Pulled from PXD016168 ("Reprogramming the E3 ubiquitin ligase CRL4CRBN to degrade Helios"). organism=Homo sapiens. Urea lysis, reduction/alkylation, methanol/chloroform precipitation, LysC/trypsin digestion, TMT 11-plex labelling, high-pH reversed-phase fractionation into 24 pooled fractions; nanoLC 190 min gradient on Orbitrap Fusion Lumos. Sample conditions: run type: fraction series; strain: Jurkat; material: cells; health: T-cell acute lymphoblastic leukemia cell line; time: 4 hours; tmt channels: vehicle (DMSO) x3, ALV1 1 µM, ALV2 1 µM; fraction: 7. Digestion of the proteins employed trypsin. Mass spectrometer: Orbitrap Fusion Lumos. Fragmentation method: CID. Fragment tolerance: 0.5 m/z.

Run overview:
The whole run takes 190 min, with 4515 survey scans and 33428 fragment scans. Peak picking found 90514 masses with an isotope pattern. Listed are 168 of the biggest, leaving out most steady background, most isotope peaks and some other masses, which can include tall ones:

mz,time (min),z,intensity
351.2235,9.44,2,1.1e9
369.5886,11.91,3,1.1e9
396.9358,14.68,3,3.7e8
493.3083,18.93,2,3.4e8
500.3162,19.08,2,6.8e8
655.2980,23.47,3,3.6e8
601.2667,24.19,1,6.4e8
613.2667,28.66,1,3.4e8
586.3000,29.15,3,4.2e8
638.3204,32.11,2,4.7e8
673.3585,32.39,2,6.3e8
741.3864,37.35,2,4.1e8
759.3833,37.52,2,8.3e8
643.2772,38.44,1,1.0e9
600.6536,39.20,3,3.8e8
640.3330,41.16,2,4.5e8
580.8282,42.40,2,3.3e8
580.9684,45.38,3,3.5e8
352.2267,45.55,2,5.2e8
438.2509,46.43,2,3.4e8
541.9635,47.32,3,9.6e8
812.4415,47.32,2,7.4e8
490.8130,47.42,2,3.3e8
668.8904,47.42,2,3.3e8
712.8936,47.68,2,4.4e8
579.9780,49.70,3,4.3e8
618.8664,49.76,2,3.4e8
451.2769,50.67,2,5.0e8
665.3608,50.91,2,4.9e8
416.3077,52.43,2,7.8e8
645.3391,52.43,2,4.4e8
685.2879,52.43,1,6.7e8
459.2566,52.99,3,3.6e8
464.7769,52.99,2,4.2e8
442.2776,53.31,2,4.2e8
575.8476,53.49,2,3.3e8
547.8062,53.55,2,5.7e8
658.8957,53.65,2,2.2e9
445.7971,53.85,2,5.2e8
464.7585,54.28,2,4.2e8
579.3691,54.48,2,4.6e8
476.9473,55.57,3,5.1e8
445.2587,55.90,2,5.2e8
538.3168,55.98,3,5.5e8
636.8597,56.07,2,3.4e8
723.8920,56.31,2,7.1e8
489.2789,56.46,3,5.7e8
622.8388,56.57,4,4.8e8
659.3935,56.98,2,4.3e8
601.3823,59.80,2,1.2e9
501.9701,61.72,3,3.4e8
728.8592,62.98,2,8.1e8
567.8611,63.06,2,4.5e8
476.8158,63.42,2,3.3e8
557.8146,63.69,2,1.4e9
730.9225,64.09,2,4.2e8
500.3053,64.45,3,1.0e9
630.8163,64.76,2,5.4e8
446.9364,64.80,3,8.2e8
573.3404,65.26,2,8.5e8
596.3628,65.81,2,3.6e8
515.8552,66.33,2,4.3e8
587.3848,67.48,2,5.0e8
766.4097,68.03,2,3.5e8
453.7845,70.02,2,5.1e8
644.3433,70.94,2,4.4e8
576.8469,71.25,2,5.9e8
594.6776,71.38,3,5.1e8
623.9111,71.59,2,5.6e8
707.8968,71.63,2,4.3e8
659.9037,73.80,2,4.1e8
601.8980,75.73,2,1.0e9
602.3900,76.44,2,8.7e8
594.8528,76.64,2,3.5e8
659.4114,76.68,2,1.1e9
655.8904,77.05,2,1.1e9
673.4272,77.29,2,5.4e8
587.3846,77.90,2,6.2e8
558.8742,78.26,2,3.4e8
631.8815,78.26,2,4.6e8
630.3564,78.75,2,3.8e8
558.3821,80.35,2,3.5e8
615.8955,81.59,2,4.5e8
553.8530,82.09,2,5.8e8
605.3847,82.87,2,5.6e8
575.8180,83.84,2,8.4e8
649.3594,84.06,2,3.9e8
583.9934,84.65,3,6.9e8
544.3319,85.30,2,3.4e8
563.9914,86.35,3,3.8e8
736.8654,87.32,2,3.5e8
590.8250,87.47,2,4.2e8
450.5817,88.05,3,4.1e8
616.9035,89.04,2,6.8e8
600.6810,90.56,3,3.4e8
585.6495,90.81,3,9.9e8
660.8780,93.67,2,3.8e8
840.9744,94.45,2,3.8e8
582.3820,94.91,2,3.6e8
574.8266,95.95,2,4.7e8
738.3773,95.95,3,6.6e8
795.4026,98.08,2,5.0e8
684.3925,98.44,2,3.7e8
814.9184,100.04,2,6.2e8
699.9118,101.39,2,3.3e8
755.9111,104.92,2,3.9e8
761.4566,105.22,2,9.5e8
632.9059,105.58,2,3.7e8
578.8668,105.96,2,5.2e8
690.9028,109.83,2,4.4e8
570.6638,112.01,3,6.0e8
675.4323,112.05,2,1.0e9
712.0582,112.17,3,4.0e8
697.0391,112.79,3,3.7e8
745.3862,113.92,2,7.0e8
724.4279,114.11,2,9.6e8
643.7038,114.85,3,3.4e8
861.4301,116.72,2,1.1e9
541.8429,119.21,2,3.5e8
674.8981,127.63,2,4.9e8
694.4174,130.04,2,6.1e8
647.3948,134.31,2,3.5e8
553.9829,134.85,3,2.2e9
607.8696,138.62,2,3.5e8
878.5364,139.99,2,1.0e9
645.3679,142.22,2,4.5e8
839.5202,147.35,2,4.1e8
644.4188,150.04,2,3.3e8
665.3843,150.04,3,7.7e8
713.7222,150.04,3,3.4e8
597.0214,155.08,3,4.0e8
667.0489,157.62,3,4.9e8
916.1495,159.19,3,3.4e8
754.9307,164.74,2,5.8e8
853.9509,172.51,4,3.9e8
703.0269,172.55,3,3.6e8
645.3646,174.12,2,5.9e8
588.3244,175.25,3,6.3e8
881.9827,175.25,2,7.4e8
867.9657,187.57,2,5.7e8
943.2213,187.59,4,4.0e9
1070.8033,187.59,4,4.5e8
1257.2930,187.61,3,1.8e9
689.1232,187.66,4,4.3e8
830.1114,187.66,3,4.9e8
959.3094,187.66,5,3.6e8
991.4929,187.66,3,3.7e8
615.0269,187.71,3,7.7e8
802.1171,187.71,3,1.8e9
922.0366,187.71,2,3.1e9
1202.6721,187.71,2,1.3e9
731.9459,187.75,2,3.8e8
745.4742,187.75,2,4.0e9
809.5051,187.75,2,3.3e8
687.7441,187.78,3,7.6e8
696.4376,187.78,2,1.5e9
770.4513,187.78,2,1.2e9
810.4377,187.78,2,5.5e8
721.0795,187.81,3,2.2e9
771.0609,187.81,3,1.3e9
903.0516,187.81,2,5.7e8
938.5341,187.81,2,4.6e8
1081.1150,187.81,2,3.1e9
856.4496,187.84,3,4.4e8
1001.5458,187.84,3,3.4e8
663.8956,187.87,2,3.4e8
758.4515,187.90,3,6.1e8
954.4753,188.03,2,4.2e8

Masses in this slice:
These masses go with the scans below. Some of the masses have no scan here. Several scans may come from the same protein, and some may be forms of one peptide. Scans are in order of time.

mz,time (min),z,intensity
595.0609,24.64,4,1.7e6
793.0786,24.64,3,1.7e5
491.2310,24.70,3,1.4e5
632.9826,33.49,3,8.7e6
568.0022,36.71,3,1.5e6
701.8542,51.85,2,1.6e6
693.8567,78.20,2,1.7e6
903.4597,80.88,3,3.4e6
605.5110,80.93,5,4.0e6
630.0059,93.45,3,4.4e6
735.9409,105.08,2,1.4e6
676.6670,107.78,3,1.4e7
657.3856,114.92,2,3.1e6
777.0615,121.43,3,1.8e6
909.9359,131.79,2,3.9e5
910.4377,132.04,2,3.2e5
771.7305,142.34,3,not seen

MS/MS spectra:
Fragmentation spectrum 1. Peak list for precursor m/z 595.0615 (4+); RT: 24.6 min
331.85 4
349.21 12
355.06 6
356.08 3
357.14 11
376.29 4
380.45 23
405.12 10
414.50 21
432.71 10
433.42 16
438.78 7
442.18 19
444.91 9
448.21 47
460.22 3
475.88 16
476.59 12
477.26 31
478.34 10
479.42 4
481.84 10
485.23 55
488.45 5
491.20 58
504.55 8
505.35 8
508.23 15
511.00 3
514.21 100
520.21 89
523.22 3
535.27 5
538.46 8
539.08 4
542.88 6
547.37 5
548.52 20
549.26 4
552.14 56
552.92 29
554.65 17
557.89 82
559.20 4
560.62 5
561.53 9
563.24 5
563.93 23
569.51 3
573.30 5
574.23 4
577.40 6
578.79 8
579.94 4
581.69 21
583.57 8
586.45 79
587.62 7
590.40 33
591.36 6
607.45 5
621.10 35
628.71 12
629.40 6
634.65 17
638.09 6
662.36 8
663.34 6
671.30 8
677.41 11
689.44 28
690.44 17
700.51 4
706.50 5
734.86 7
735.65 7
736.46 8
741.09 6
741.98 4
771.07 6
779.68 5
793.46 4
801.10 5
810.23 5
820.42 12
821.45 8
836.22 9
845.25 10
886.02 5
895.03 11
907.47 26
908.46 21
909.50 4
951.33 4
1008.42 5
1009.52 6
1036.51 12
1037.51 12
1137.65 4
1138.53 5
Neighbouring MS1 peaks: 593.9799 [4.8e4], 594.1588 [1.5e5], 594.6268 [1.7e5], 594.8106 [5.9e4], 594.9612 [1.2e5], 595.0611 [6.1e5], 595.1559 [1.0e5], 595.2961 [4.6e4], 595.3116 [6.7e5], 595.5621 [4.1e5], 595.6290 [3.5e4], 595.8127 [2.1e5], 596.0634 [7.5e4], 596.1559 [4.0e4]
Rank 1: [TMT6plex]-GK[TMT6plex]DESQHTESMVLQSSR
P(correct): 0.99
Alternative assignments: none
From: mRNA export factor GLE1 (GLE1, Q53GS7)
Peaks accounted for: 349.21 is y3, 477.26 is y4, 590.40 is y5, 689.44 is y6, 820.42 is y7, 907.47 is y8, 1036.51 is y9, 1137.65 is y10, 569.51 is y10^2, 578.79 is y15^3, 380.45 is b3^2, 444.91 is b4^2, 552.14 is b6^2, 621.10 is b7^2, 448.21 is b8^3, 491.20 is b9^3, 520.21 is b10^3, 845.25 is b11^2, 563.93 is b11^3, 634.65 is b13^3, 478.34 is y4 M+1, 591.36 is y5 M+1, 690.44 is y6 M+1

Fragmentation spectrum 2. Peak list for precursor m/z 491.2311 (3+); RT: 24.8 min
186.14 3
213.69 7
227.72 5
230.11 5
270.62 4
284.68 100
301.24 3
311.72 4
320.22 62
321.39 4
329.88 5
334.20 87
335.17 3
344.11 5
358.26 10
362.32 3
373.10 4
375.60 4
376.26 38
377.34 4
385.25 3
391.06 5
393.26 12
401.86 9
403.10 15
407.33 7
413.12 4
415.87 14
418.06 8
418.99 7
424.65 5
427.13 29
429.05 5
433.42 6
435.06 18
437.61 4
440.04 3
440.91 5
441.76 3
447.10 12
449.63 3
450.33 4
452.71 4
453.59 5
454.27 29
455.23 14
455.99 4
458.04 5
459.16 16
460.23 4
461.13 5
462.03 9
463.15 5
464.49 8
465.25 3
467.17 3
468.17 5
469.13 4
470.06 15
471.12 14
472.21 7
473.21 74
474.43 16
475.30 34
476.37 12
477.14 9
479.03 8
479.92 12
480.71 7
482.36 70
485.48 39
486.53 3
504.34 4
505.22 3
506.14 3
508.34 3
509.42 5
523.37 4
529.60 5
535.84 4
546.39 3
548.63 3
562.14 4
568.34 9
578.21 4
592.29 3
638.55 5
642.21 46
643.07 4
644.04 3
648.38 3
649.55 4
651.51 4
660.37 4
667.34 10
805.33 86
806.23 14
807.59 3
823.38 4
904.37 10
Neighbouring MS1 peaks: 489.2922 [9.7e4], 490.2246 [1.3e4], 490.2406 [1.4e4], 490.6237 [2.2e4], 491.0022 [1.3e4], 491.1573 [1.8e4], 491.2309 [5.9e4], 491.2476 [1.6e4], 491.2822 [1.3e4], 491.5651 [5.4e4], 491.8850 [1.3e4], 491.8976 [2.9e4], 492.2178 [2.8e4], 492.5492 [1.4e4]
Rank 1: [TMT6plex]-SHNVYC[Carbamidomethyl]C[Carbamidomethyl]FR
P(correct): 0.99
Alternative assignments: none
From: CST complex subunit CTC1 (CTC1, Q2NKJ3)
Peaks accounted for: 482.36 is y3, 642.21 is y4, 805.33 is y5, 403.10 is y5^2, 904.37 is y6, 454.27 is b2, 568.34 is b3, 284.68 is b3^2, 667.34 is b4, 334.20 is b4^2, 415.87 is b5^2, 485.48 is prec-H2O^3, 643.07 is y4 M+1, 806.23 is y5 M+1

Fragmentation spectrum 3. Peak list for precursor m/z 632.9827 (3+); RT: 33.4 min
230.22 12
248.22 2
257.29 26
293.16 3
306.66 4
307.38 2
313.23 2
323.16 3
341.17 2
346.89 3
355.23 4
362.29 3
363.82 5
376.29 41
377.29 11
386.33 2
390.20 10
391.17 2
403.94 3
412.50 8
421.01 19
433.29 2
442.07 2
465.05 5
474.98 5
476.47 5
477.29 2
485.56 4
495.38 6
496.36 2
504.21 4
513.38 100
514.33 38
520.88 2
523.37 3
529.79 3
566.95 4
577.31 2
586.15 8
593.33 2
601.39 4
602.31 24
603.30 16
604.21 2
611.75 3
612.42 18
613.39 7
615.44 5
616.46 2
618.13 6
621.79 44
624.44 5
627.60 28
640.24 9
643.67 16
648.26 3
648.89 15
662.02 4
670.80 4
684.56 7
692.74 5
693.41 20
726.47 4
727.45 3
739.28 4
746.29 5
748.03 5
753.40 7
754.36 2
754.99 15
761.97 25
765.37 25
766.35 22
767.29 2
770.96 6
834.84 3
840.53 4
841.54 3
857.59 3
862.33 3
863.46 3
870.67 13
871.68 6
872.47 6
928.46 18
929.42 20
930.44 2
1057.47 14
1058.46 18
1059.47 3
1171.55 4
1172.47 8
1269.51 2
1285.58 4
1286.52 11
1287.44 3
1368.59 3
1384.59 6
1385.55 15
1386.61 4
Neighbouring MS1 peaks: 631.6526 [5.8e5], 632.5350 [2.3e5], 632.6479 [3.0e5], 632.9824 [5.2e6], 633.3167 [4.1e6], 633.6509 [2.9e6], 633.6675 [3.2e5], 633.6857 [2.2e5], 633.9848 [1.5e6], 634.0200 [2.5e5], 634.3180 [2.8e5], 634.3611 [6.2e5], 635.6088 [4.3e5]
Rank 1: [TMT6plex]-C[Carbamidomethyl]PDYYENNVHK[TMT6plex]
P(correct): 0.99
Alternative assignments: none
From: Actin-related protein 5 (ACTR5, Q9H9F9)
Peaks accounted for: 376.29 is y1, 513.38 is y2, 257.29 is y2^2, 612.42 is y3, 726.47 is y4, 840.53 is y5, 421.01 is y5^2, 566.95 is y7^2, 390.20 is b1, 602.31 is b3, 765.37 is b4, 928.46 is b5, 1057.47 is b6, 1171.55 is b7, 586.15 is b7^2, 1285.58 is b8, 643.67 is b8^2, 1384.59 is b9, 495.38 is y2-H2O, 362.29 is a1, 377.29 is y1 M+1, 391.17 is b1 M+1, 514.33 is y2 M+1, 613.39 is y3 M+1, 727.45 is y4 M+1

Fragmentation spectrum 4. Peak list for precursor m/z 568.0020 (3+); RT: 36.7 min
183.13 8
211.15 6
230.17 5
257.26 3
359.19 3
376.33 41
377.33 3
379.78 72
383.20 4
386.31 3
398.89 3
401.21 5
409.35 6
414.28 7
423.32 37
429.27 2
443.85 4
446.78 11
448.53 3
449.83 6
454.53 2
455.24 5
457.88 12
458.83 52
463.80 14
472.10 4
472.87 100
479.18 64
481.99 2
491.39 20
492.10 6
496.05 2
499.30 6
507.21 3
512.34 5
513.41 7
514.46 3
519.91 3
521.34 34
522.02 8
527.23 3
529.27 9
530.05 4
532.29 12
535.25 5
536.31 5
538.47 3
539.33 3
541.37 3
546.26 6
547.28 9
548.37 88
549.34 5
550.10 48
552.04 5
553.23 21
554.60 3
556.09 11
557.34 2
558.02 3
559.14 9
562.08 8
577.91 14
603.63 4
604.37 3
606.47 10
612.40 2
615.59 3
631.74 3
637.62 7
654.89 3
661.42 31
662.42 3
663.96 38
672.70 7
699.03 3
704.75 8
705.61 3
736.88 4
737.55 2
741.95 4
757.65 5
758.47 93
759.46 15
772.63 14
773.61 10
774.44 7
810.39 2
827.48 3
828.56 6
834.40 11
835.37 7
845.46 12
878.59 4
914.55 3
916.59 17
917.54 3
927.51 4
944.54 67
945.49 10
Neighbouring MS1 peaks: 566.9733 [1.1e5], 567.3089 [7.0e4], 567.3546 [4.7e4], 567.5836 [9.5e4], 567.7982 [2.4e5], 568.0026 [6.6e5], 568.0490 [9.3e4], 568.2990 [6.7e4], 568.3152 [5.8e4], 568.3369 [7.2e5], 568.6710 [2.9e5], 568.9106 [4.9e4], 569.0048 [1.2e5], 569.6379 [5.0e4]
Rank 1: [TMT6plex]-RPSSTSVPLGDK[TMT6plex]
P(correct): 0.99
Alternative assignments: none
From: Nuclear distribution protein nudE homolog 1 (NDE1, Q9NXR1)
Peaks accounted for: 376.33 is y1, 491.39 is y2, 548.37 is y3, 661.42 is y4, 429.27 is y6^2, 386.31 is b1, 845.46 is b6, 423.32 is b6^2, 521.34 is b8^2, 577.91 is b9^2, 606.47 is b10^2, 663.96 is b11^2, 379.78 is b5^2 or y5^2, 463.80 is b7-H2O^2 or y7-H2O^2, 472.87 is y7^2 or b7^2, 758.47 is y5 or b5, 944.54 is y7 or b7, 377.33 is y1 M+1, 549.34 is y3 M+1, 662.42 is y4 M+1

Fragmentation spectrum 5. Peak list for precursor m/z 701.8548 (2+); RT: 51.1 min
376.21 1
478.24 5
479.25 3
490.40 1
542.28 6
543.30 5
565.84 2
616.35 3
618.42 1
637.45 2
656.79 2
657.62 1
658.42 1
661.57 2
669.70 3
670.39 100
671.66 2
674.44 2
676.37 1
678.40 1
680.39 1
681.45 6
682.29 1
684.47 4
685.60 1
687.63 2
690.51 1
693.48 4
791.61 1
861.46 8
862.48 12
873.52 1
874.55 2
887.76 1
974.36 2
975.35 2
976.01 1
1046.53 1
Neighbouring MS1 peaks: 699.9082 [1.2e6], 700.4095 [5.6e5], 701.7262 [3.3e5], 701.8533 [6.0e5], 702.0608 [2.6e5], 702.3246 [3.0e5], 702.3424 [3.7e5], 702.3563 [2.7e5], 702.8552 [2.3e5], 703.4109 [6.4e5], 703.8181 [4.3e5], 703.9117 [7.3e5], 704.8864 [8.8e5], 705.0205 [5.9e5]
Rank 1: [TMT6plex]-QFIQDYGM[Oxidation]R
P(correct): 0.90
Alternative assignments: none
From: Protein MMS22-like (MMS22L, Q6ZRQ5)
Peaks accounted for: 542.28 is y4, 861.46 is b5

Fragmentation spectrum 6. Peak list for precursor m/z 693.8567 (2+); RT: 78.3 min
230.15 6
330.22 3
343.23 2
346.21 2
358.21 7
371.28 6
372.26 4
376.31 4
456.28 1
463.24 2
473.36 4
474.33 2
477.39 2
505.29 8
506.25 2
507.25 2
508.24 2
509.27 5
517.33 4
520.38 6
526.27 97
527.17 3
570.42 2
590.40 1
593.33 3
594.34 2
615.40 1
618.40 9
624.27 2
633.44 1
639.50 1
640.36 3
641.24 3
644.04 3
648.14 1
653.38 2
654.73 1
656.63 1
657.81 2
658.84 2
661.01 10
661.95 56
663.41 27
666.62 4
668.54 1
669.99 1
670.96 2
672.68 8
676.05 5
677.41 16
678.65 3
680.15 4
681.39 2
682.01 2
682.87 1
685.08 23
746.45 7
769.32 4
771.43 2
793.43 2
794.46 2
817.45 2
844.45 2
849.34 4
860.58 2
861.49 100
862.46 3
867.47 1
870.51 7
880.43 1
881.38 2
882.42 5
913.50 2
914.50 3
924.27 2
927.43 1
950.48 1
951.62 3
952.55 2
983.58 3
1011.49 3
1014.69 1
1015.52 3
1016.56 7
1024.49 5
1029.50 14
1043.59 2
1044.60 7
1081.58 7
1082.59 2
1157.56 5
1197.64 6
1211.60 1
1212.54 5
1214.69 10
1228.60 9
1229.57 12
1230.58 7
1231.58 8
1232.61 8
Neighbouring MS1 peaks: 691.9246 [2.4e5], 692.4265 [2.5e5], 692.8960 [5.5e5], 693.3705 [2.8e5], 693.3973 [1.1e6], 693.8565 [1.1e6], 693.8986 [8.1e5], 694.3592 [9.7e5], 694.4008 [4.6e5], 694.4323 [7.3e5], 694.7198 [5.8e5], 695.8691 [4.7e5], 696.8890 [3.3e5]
Rank 1: [TMT6plex]-QFIQDYGMR
P(correct): 0.99
Alternative assignments: none
From: Protein MMS22-like (MMS22L, Q6ZRQ5)
Peaks accounted for: 526.27 is y4, 641.24 is y5, 769.32 is y6, 882.42 is y7, 1029.50 is y8, 358.21 is b1, 505.29 is b2, 618.40 is b3, 746.45 is b4, 861.49 is b5, 1024.49 is b6, 1081.58 is b7, 1212.54 is b8, 509.27 is y4-NH3, 1011.49 is y8-H2O, 330.22 is a1, 685.08 is prec-H2O^2, 506.25 is b2 M+1, 527.17 is y4 M+1, 862.46 is b5 M+1, 1082.59 is b7 M+1

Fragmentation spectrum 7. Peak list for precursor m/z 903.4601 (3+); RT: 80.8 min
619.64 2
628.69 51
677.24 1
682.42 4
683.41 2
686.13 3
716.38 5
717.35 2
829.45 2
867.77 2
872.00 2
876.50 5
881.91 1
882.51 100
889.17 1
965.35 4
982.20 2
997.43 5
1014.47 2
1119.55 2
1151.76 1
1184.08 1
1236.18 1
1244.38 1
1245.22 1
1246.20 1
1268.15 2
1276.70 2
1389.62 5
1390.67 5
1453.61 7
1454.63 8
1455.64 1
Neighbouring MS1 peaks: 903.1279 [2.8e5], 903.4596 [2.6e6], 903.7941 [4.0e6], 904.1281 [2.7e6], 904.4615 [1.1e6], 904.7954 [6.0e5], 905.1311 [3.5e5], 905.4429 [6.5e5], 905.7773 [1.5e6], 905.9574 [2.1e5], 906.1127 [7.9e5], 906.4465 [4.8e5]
Rank 1: [TMT6plex]-LEEDISSSM[Oxidation]TN[Deamidated]STAASRPPVTLR
P(correct): 0.60
Alternative assignments: none
From: Poly(rC)-binding protein 2 (PCBP2, Q15366), if the peptide is right
Peaks accounted for: 682.42 is y6, 628.69 is y12^2, 686.13 is y13^2, 997.43 is y19^2, 716.38 is b4, 1453.61 is b11, 683.41 is y6 M+1, 717.35 is b4 M+1

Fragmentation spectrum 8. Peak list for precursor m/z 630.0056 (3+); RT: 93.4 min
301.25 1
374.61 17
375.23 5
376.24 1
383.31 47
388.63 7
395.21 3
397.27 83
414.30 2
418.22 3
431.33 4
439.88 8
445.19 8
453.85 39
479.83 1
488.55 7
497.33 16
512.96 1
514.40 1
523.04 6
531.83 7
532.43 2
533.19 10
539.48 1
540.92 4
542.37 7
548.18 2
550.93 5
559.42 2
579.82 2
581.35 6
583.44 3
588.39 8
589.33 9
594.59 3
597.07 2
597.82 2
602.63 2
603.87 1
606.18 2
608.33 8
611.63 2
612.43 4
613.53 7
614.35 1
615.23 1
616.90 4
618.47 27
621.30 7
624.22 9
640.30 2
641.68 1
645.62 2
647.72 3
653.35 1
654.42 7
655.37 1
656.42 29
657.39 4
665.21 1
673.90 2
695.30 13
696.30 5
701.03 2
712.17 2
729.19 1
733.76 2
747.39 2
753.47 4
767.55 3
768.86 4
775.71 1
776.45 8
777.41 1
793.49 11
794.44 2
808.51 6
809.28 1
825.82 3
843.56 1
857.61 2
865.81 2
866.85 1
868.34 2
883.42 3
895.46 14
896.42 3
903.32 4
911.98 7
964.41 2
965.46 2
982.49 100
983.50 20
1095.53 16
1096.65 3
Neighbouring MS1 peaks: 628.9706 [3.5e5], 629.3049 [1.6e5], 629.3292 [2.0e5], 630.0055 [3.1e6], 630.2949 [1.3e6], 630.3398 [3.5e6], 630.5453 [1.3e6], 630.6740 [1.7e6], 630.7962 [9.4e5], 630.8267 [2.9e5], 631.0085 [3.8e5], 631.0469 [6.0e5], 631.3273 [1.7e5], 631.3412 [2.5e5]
Rank 1: [TMT6plex]-AIQNHISSLNWGYR
P(correct): 0.99
Alternative assignments: none
From: Thioredoxin reductase 3 (TXNRD3, Q86VQ6)
Peaks accounted for: 395.21 is y3, 581.35 is y4, 695.30 is y5, 808.51 is y6, 895.46 is y7, 982.49 is y8, 1095.53 is y9, 616.90 is y10^2, 414.30 is b2, 542.37 is b3, 656.42 is b4, 793.49 is b5, 397.27 is b5^2, 453.85 is b6^2, 497.33 is b7^2, 540.92 is b8^2, 654.42 is b10^2, 747.39 is b11^2, 624.22 is prec-H2O^3, 657.39 is b4 M+1, 696.30 is y5 M+1, 794.44 is b5 M+1, 896.42 is y7 M+1, 983.50 is y8 M+1, 1096.65 is y9 M+1

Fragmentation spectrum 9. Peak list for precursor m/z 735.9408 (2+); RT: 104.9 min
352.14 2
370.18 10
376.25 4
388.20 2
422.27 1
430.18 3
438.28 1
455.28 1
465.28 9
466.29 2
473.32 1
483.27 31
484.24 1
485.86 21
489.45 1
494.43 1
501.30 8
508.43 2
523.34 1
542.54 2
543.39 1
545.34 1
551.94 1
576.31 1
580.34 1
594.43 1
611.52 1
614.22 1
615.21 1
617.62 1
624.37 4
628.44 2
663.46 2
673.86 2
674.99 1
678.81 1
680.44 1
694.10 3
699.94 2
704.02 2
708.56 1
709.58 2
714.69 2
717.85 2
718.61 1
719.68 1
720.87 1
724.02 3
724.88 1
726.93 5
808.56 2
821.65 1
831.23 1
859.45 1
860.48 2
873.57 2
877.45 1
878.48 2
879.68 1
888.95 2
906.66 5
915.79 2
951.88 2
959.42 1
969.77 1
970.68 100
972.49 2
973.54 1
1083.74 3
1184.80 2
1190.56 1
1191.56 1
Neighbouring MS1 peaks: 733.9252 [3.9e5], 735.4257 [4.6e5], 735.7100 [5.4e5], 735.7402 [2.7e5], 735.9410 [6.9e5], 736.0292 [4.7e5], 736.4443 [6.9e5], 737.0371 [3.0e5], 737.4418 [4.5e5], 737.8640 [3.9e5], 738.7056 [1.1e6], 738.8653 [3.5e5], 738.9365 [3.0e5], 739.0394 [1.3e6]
Rank 1: NTATIPPISSLK[TMT6plex]
P(correct): 0.99
Alternative assignments: none
From: Protein MMS22-like (MMS22L, Q6ZRQ5)
Peaks accounted for: 376.25 is y1, 663.46 is y4, 970.68 is y7, 485.86 is y7^2, 1083.74 is y8, 388.20 is b4, 501.30 is b5, 370.18 is b4-H2O, 483.27 is b5-H2O, 726.93 is prec-H2O^2

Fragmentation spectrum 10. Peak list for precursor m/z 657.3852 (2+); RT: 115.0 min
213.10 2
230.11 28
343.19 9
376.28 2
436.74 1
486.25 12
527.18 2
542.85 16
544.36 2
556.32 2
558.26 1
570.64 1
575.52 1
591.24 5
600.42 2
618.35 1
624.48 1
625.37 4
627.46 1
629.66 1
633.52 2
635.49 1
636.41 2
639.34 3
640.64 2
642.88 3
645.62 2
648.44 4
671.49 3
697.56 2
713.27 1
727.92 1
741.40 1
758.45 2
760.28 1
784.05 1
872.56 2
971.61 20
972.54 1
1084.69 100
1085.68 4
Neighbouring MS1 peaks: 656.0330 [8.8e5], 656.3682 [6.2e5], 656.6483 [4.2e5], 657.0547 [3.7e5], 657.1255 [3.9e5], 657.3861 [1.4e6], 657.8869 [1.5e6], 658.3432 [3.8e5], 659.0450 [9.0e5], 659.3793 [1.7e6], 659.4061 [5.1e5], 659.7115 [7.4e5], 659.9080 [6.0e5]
Rank 1: [TMT6plex]-GVTIASGGVLPN
P(correct): 0.99
Alternative assignments: none
From: Core histone macro-H2A.1 (MACROH2A1, O75367)
Peaks accounted for: 230.11 is y2, 343.19 is y3, 600.42 is b4, 671.49 is b5, 758.45 is b6, 872.56 is b8, 971.61 is b9, 1084.69 is b10, 213.10 is y2-NH3, 625.37 is y7-H2O, 648.44 is prec-H2O^2, 972.54 is b9 M+1, 1085.68 is b10 M+1

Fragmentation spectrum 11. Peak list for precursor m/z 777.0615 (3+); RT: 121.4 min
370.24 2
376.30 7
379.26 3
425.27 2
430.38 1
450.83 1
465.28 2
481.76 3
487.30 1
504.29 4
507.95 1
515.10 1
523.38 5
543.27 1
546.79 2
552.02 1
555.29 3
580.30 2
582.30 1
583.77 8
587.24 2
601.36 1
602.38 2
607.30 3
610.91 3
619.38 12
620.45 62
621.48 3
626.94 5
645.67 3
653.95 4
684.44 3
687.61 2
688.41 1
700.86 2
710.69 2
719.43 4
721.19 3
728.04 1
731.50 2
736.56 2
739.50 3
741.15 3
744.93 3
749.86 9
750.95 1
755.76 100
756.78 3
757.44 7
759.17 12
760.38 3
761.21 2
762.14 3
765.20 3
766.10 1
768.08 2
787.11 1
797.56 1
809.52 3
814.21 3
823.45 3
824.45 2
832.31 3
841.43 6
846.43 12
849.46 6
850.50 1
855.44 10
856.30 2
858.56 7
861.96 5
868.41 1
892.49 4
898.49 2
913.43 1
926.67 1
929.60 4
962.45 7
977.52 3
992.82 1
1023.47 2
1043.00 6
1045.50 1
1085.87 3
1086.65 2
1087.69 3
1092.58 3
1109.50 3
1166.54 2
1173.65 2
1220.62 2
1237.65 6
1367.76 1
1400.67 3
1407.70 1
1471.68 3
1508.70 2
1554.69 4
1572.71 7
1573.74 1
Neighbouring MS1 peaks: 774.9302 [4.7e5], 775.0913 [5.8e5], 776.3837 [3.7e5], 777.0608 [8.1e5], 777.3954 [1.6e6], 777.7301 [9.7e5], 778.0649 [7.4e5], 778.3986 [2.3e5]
Rank 1: [TMT6plex]-DM[Oxidation]DNQIFGAYATHPFK[TMT6plex]
P(correct): 0.99
Alternative assignments: none
From: Nuclear receptor coactivator 7 (NCOA7, Q8NI08)
Peaks accounted for: 376.30 is y1, 523.38 is y2, 620.45 is y3, 757.44 is y4, 379.26 is y4^2, 858.56 is y5, 929.60 is y6, 465.28 is y6^2, 1367.76 is y10, 684.44 is y10^2, 741.15 is y11^2, 861.96 is y13^2, 607.30 is b3, 849.46 is b5, 962.45 is b6, 1109.50 is b7, 1166.54 is b8, 583.77 is b8^2, 1237.65 is b9, 619.38 is b9^2, 1400.67 is b10, 700.86 is b10^2, 1471.68 is b11, 736.56 is b11^2, 1572.71 is b12, 855.44 is b13^2, 977.52 is b15^2, 739.50 is y4-H2O, 846.43 is b13-H2O^2, 621.48 is y3 M+1, 850.50 is b5 M+1, 1573.74 is b12 M+1

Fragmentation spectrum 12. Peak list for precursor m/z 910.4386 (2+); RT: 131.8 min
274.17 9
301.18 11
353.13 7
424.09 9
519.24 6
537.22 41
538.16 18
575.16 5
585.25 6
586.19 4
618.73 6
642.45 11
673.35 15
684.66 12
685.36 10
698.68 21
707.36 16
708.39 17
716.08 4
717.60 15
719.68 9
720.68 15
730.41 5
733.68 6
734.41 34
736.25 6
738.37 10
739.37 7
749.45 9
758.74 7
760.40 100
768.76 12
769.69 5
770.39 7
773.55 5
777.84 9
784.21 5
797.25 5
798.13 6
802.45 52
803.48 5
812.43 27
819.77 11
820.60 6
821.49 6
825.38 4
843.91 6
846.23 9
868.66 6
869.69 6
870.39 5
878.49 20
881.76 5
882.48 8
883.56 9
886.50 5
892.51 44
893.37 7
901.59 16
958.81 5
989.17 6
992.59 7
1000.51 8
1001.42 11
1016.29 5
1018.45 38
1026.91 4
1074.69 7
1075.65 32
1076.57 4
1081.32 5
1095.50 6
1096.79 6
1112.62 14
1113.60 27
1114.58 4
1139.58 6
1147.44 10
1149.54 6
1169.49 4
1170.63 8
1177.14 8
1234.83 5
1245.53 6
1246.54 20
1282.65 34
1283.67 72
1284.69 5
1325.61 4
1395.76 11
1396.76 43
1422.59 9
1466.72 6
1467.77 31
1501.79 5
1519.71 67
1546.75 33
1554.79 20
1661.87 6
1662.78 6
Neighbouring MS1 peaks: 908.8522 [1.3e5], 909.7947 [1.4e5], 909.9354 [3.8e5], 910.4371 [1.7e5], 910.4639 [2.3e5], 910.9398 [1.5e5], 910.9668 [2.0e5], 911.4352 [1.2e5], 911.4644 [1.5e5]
Rank 1: [TMT6plex]-ESEYSSSLGILASSC[Carbamidomethyl] via the M+1 peak
P(correct): 0.90
Alternative assignments: none
From: CST complex subunit CTC1 (CTC1, Q2NKJ3)
Peaks accounted for: 353.13 is y3, 424.09 is y4, 537.22 is y5, 707.36 is y7, 575.16 is b3, 738.37 is b4, 825.38 is b5, 1112.62 is b8, 1169.49 is b9, 1282.65 is b10, 1395.76 is b11, 1466.72 is b12, 519.24 is y5-H2O, 797.25 is a5, 538.16 is y5 M+1

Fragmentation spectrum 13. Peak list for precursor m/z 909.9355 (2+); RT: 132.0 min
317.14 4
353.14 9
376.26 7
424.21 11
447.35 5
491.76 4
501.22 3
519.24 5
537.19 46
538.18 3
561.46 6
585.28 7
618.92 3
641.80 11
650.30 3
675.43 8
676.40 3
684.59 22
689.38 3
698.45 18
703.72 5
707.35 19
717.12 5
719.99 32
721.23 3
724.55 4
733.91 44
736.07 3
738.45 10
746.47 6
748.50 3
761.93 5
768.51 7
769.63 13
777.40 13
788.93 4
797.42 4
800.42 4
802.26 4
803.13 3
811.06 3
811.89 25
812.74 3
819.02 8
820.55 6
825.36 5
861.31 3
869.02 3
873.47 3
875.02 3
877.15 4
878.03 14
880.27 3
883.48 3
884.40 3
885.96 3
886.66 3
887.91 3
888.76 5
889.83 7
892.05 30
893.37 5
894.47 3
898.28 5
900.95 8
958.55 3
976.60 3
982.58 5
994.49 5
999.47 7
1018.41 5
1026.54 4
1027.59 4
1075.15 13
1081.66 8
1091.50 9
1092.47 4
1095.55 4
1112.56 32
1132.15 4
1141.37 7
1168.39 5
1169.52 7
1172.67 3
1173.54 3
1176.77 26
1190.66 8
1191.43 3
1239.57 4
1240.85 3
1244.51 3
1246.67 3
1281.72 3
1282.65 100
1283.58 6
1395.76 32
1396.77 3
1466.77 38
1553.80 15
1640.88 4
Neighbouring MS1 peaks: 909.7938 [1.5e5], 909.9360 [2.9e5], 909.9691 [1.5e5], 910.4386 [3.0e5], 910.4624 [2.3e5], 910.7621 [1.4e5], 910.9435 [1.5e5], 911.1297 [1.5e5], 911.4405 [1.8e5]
Rank 1: [TMT6plex]-ESEYSSSLGILASSC[Carbamidomethyl]
P(correct): 0.99
Alternative assignments: none
From: CST complex subunit CTC1 (CTC1, Q2NKJ3)
Peaks accounted for: 353.14 is y3, 424.21 is y4, 537.19 is y5, 650.30 is y6, 707.35 is y7, 994.49 is y10, 1244.51 is y12, 738.45 is b4, 825.36 is b5, 999.47 is b7, 1112.56 is b8, 1169.52 is b9, 1282.65 is b10, 1395.76 is b11, 1466.77 is b12, 1553.80 is b13, 1640.88 is b14, 519.24 is y5-H2O, 689.38 is y7-H2O, 797.42 is a5, 884.40 is a6, 900.95 is prec-H2O^2, 538.18 is y5 M+1, 1283.58 is b10 M+1, 1396.77 is b11 M+1

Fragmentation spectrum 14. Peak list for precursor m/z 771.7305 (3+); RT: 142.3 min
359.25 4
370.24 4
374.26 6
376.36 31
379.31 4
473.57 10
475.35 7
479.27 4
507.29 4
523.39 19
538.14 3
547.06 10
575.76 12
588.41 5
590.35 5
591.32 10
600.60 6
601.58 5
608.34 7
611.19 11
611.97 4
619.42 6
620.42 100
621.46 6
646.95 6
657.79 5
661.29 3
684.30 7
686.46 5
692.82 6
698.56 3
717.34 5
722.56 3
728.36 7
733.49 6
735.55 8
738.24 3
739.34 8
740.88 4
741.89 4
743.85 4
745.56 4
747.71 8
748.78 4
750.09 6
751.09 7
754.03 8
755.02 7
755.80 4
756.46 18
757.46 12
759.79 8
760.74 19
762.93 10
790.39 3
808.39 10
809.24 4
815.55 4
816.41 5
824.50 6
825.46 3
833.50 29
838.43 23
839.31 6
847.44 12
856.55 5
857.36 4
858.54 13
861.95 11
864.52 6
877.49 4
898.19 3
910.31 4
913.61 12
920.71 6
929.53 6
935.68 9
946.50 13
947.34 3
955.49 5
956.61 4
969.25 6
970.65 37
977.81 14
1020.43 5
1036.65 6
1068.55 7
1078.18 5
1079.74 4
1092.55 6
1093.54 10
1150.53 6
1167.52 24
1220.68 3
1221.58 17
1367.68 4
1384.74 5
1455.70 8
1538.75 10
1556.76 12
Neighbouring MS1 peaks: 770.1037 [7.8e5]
Relative to scan 11, this peptide measures about 15.99 Da lighter. Shared peaks include scan 11's y1, y2, y3, y4, y5 and y13^2. Shifted by that mass: that scan's b3 to 591.32, b5 to 833.50, b6 to 946.50, b7 to 1093.54, b8 to 1150.53.
Rank 1: [TMT6plex]-DMDNQIFGAYATHPFK[TMT6plex]
P(correct): 0.99
Alternative assignments: none
From: Nuclear receptor coactivator 7 (NCOA7, Q8NI08)
Peaks accounted for: 376.36 is y1, 523.39 is y2, 620.42 is y3, 757.46 is y4, 858.54 is y5, 1092.55 is y7, 547.06 is y7^2, 1220.68 is y9, 861.95 is y13^2, 591.32 is b3, 833.50 is b5, 946.50 is b6, 1093.54 is b7, 1150.53 is b8, 575.76 is b8^2, 1221.58 is b9, 1384.74 is b10, 692.82 is b10^2, 1455.70 is b11, 728.36 is b11^2, 1556.76 is b12, 847.44 is b13^2, 359.25 is y1-NH3, 816.41 is b5-NH3, 1538.75 is b12-H2O, 838.43 is b13-H2O^2, 611.19 is y9^2 or b9^2, 621.46 is y3 M+1, 947.34 is b6 M+1

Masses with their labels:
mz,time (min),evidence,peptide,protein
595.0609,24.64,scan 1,[TMT6plex]-GK[TMT6plex]DESQHTESMVLQSSR,GLE1
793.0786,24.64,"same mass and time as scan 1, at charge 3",[TMT6plex]-GK[TMT6plex]DESQHTESMVLQSSR,GLE1
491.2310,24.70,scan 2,[TMT6plex]-SHNVYC[Carbamidomethyl]C[Carbamidomethyl]FR,CTC1
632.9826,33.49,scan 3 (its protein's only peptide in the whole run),[TMT6plex]-C[Carbamidomethyl]PDYYENNVHK[TMT6plex],ACTR5 (rests on one peptide)
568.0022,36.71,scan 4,[TMT6plex]-RPSSTSVPLGDK[TMT6plex],NDE1
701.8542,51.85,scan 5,[TMT6plex]-QFIQDYGM[Oxidation]R,MMS22L
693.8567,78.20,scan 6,[TMT6plex]-QFIQDYGMR,MMS22L
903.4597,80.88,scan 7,[TMT6plex]-LEEDISSSM[Oxidation]TN[Deamidated]STAASRPPVTLR (uncertain),"PCBP2, if the peptide is right"
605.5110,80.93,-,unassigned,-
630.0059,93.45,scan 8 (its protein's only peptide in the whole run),[TMT6plex]-AIQNHISSLNWGYR,TXNRD3 (rests on one peptide)
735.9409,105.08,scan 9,NTATIPPISSLK[TMT6plex],MMS22L
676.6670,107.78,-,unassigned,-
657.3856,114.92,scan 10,[TMT6plex]-GVTIASGGVLPN,MACROH2A1
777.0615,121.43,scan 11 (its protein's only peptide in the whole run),[TMT6plex]-DM[Oxidation]DNQIFGAYATHPFK[TMT6plex],NCOA7 (rests on one peptide)
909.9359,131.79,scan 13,[TMT6plex]-ESEYSSSLGILASSC[Carbamidomethyl],CTC1
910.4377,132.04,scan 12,[TMT6plex]-ESEYSSSLGILASSC[Carbamidomethyl] via the M+1 peak,CTC1
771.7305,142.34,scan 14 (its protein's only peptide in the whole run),[TMT6plex]-DMDNQIFGAYATHPFK[TMT6plex],NCOA7 (rests on one peptide)

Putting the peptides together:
- Scans 2, 12 and 13: 2 peptides of CST complex subunit CTC1 (CTC1, Q2NKJ3). These scans cover residues 979-987 and 1203-1217 of its 1217 residues.
- Scans 5, 6 and 9: 2 peptides of Protein MMS22-like (MMS22L, Q6ZRQ5). These scans cover residues 1055-1066 and 1162-1170 of its 1243 residues.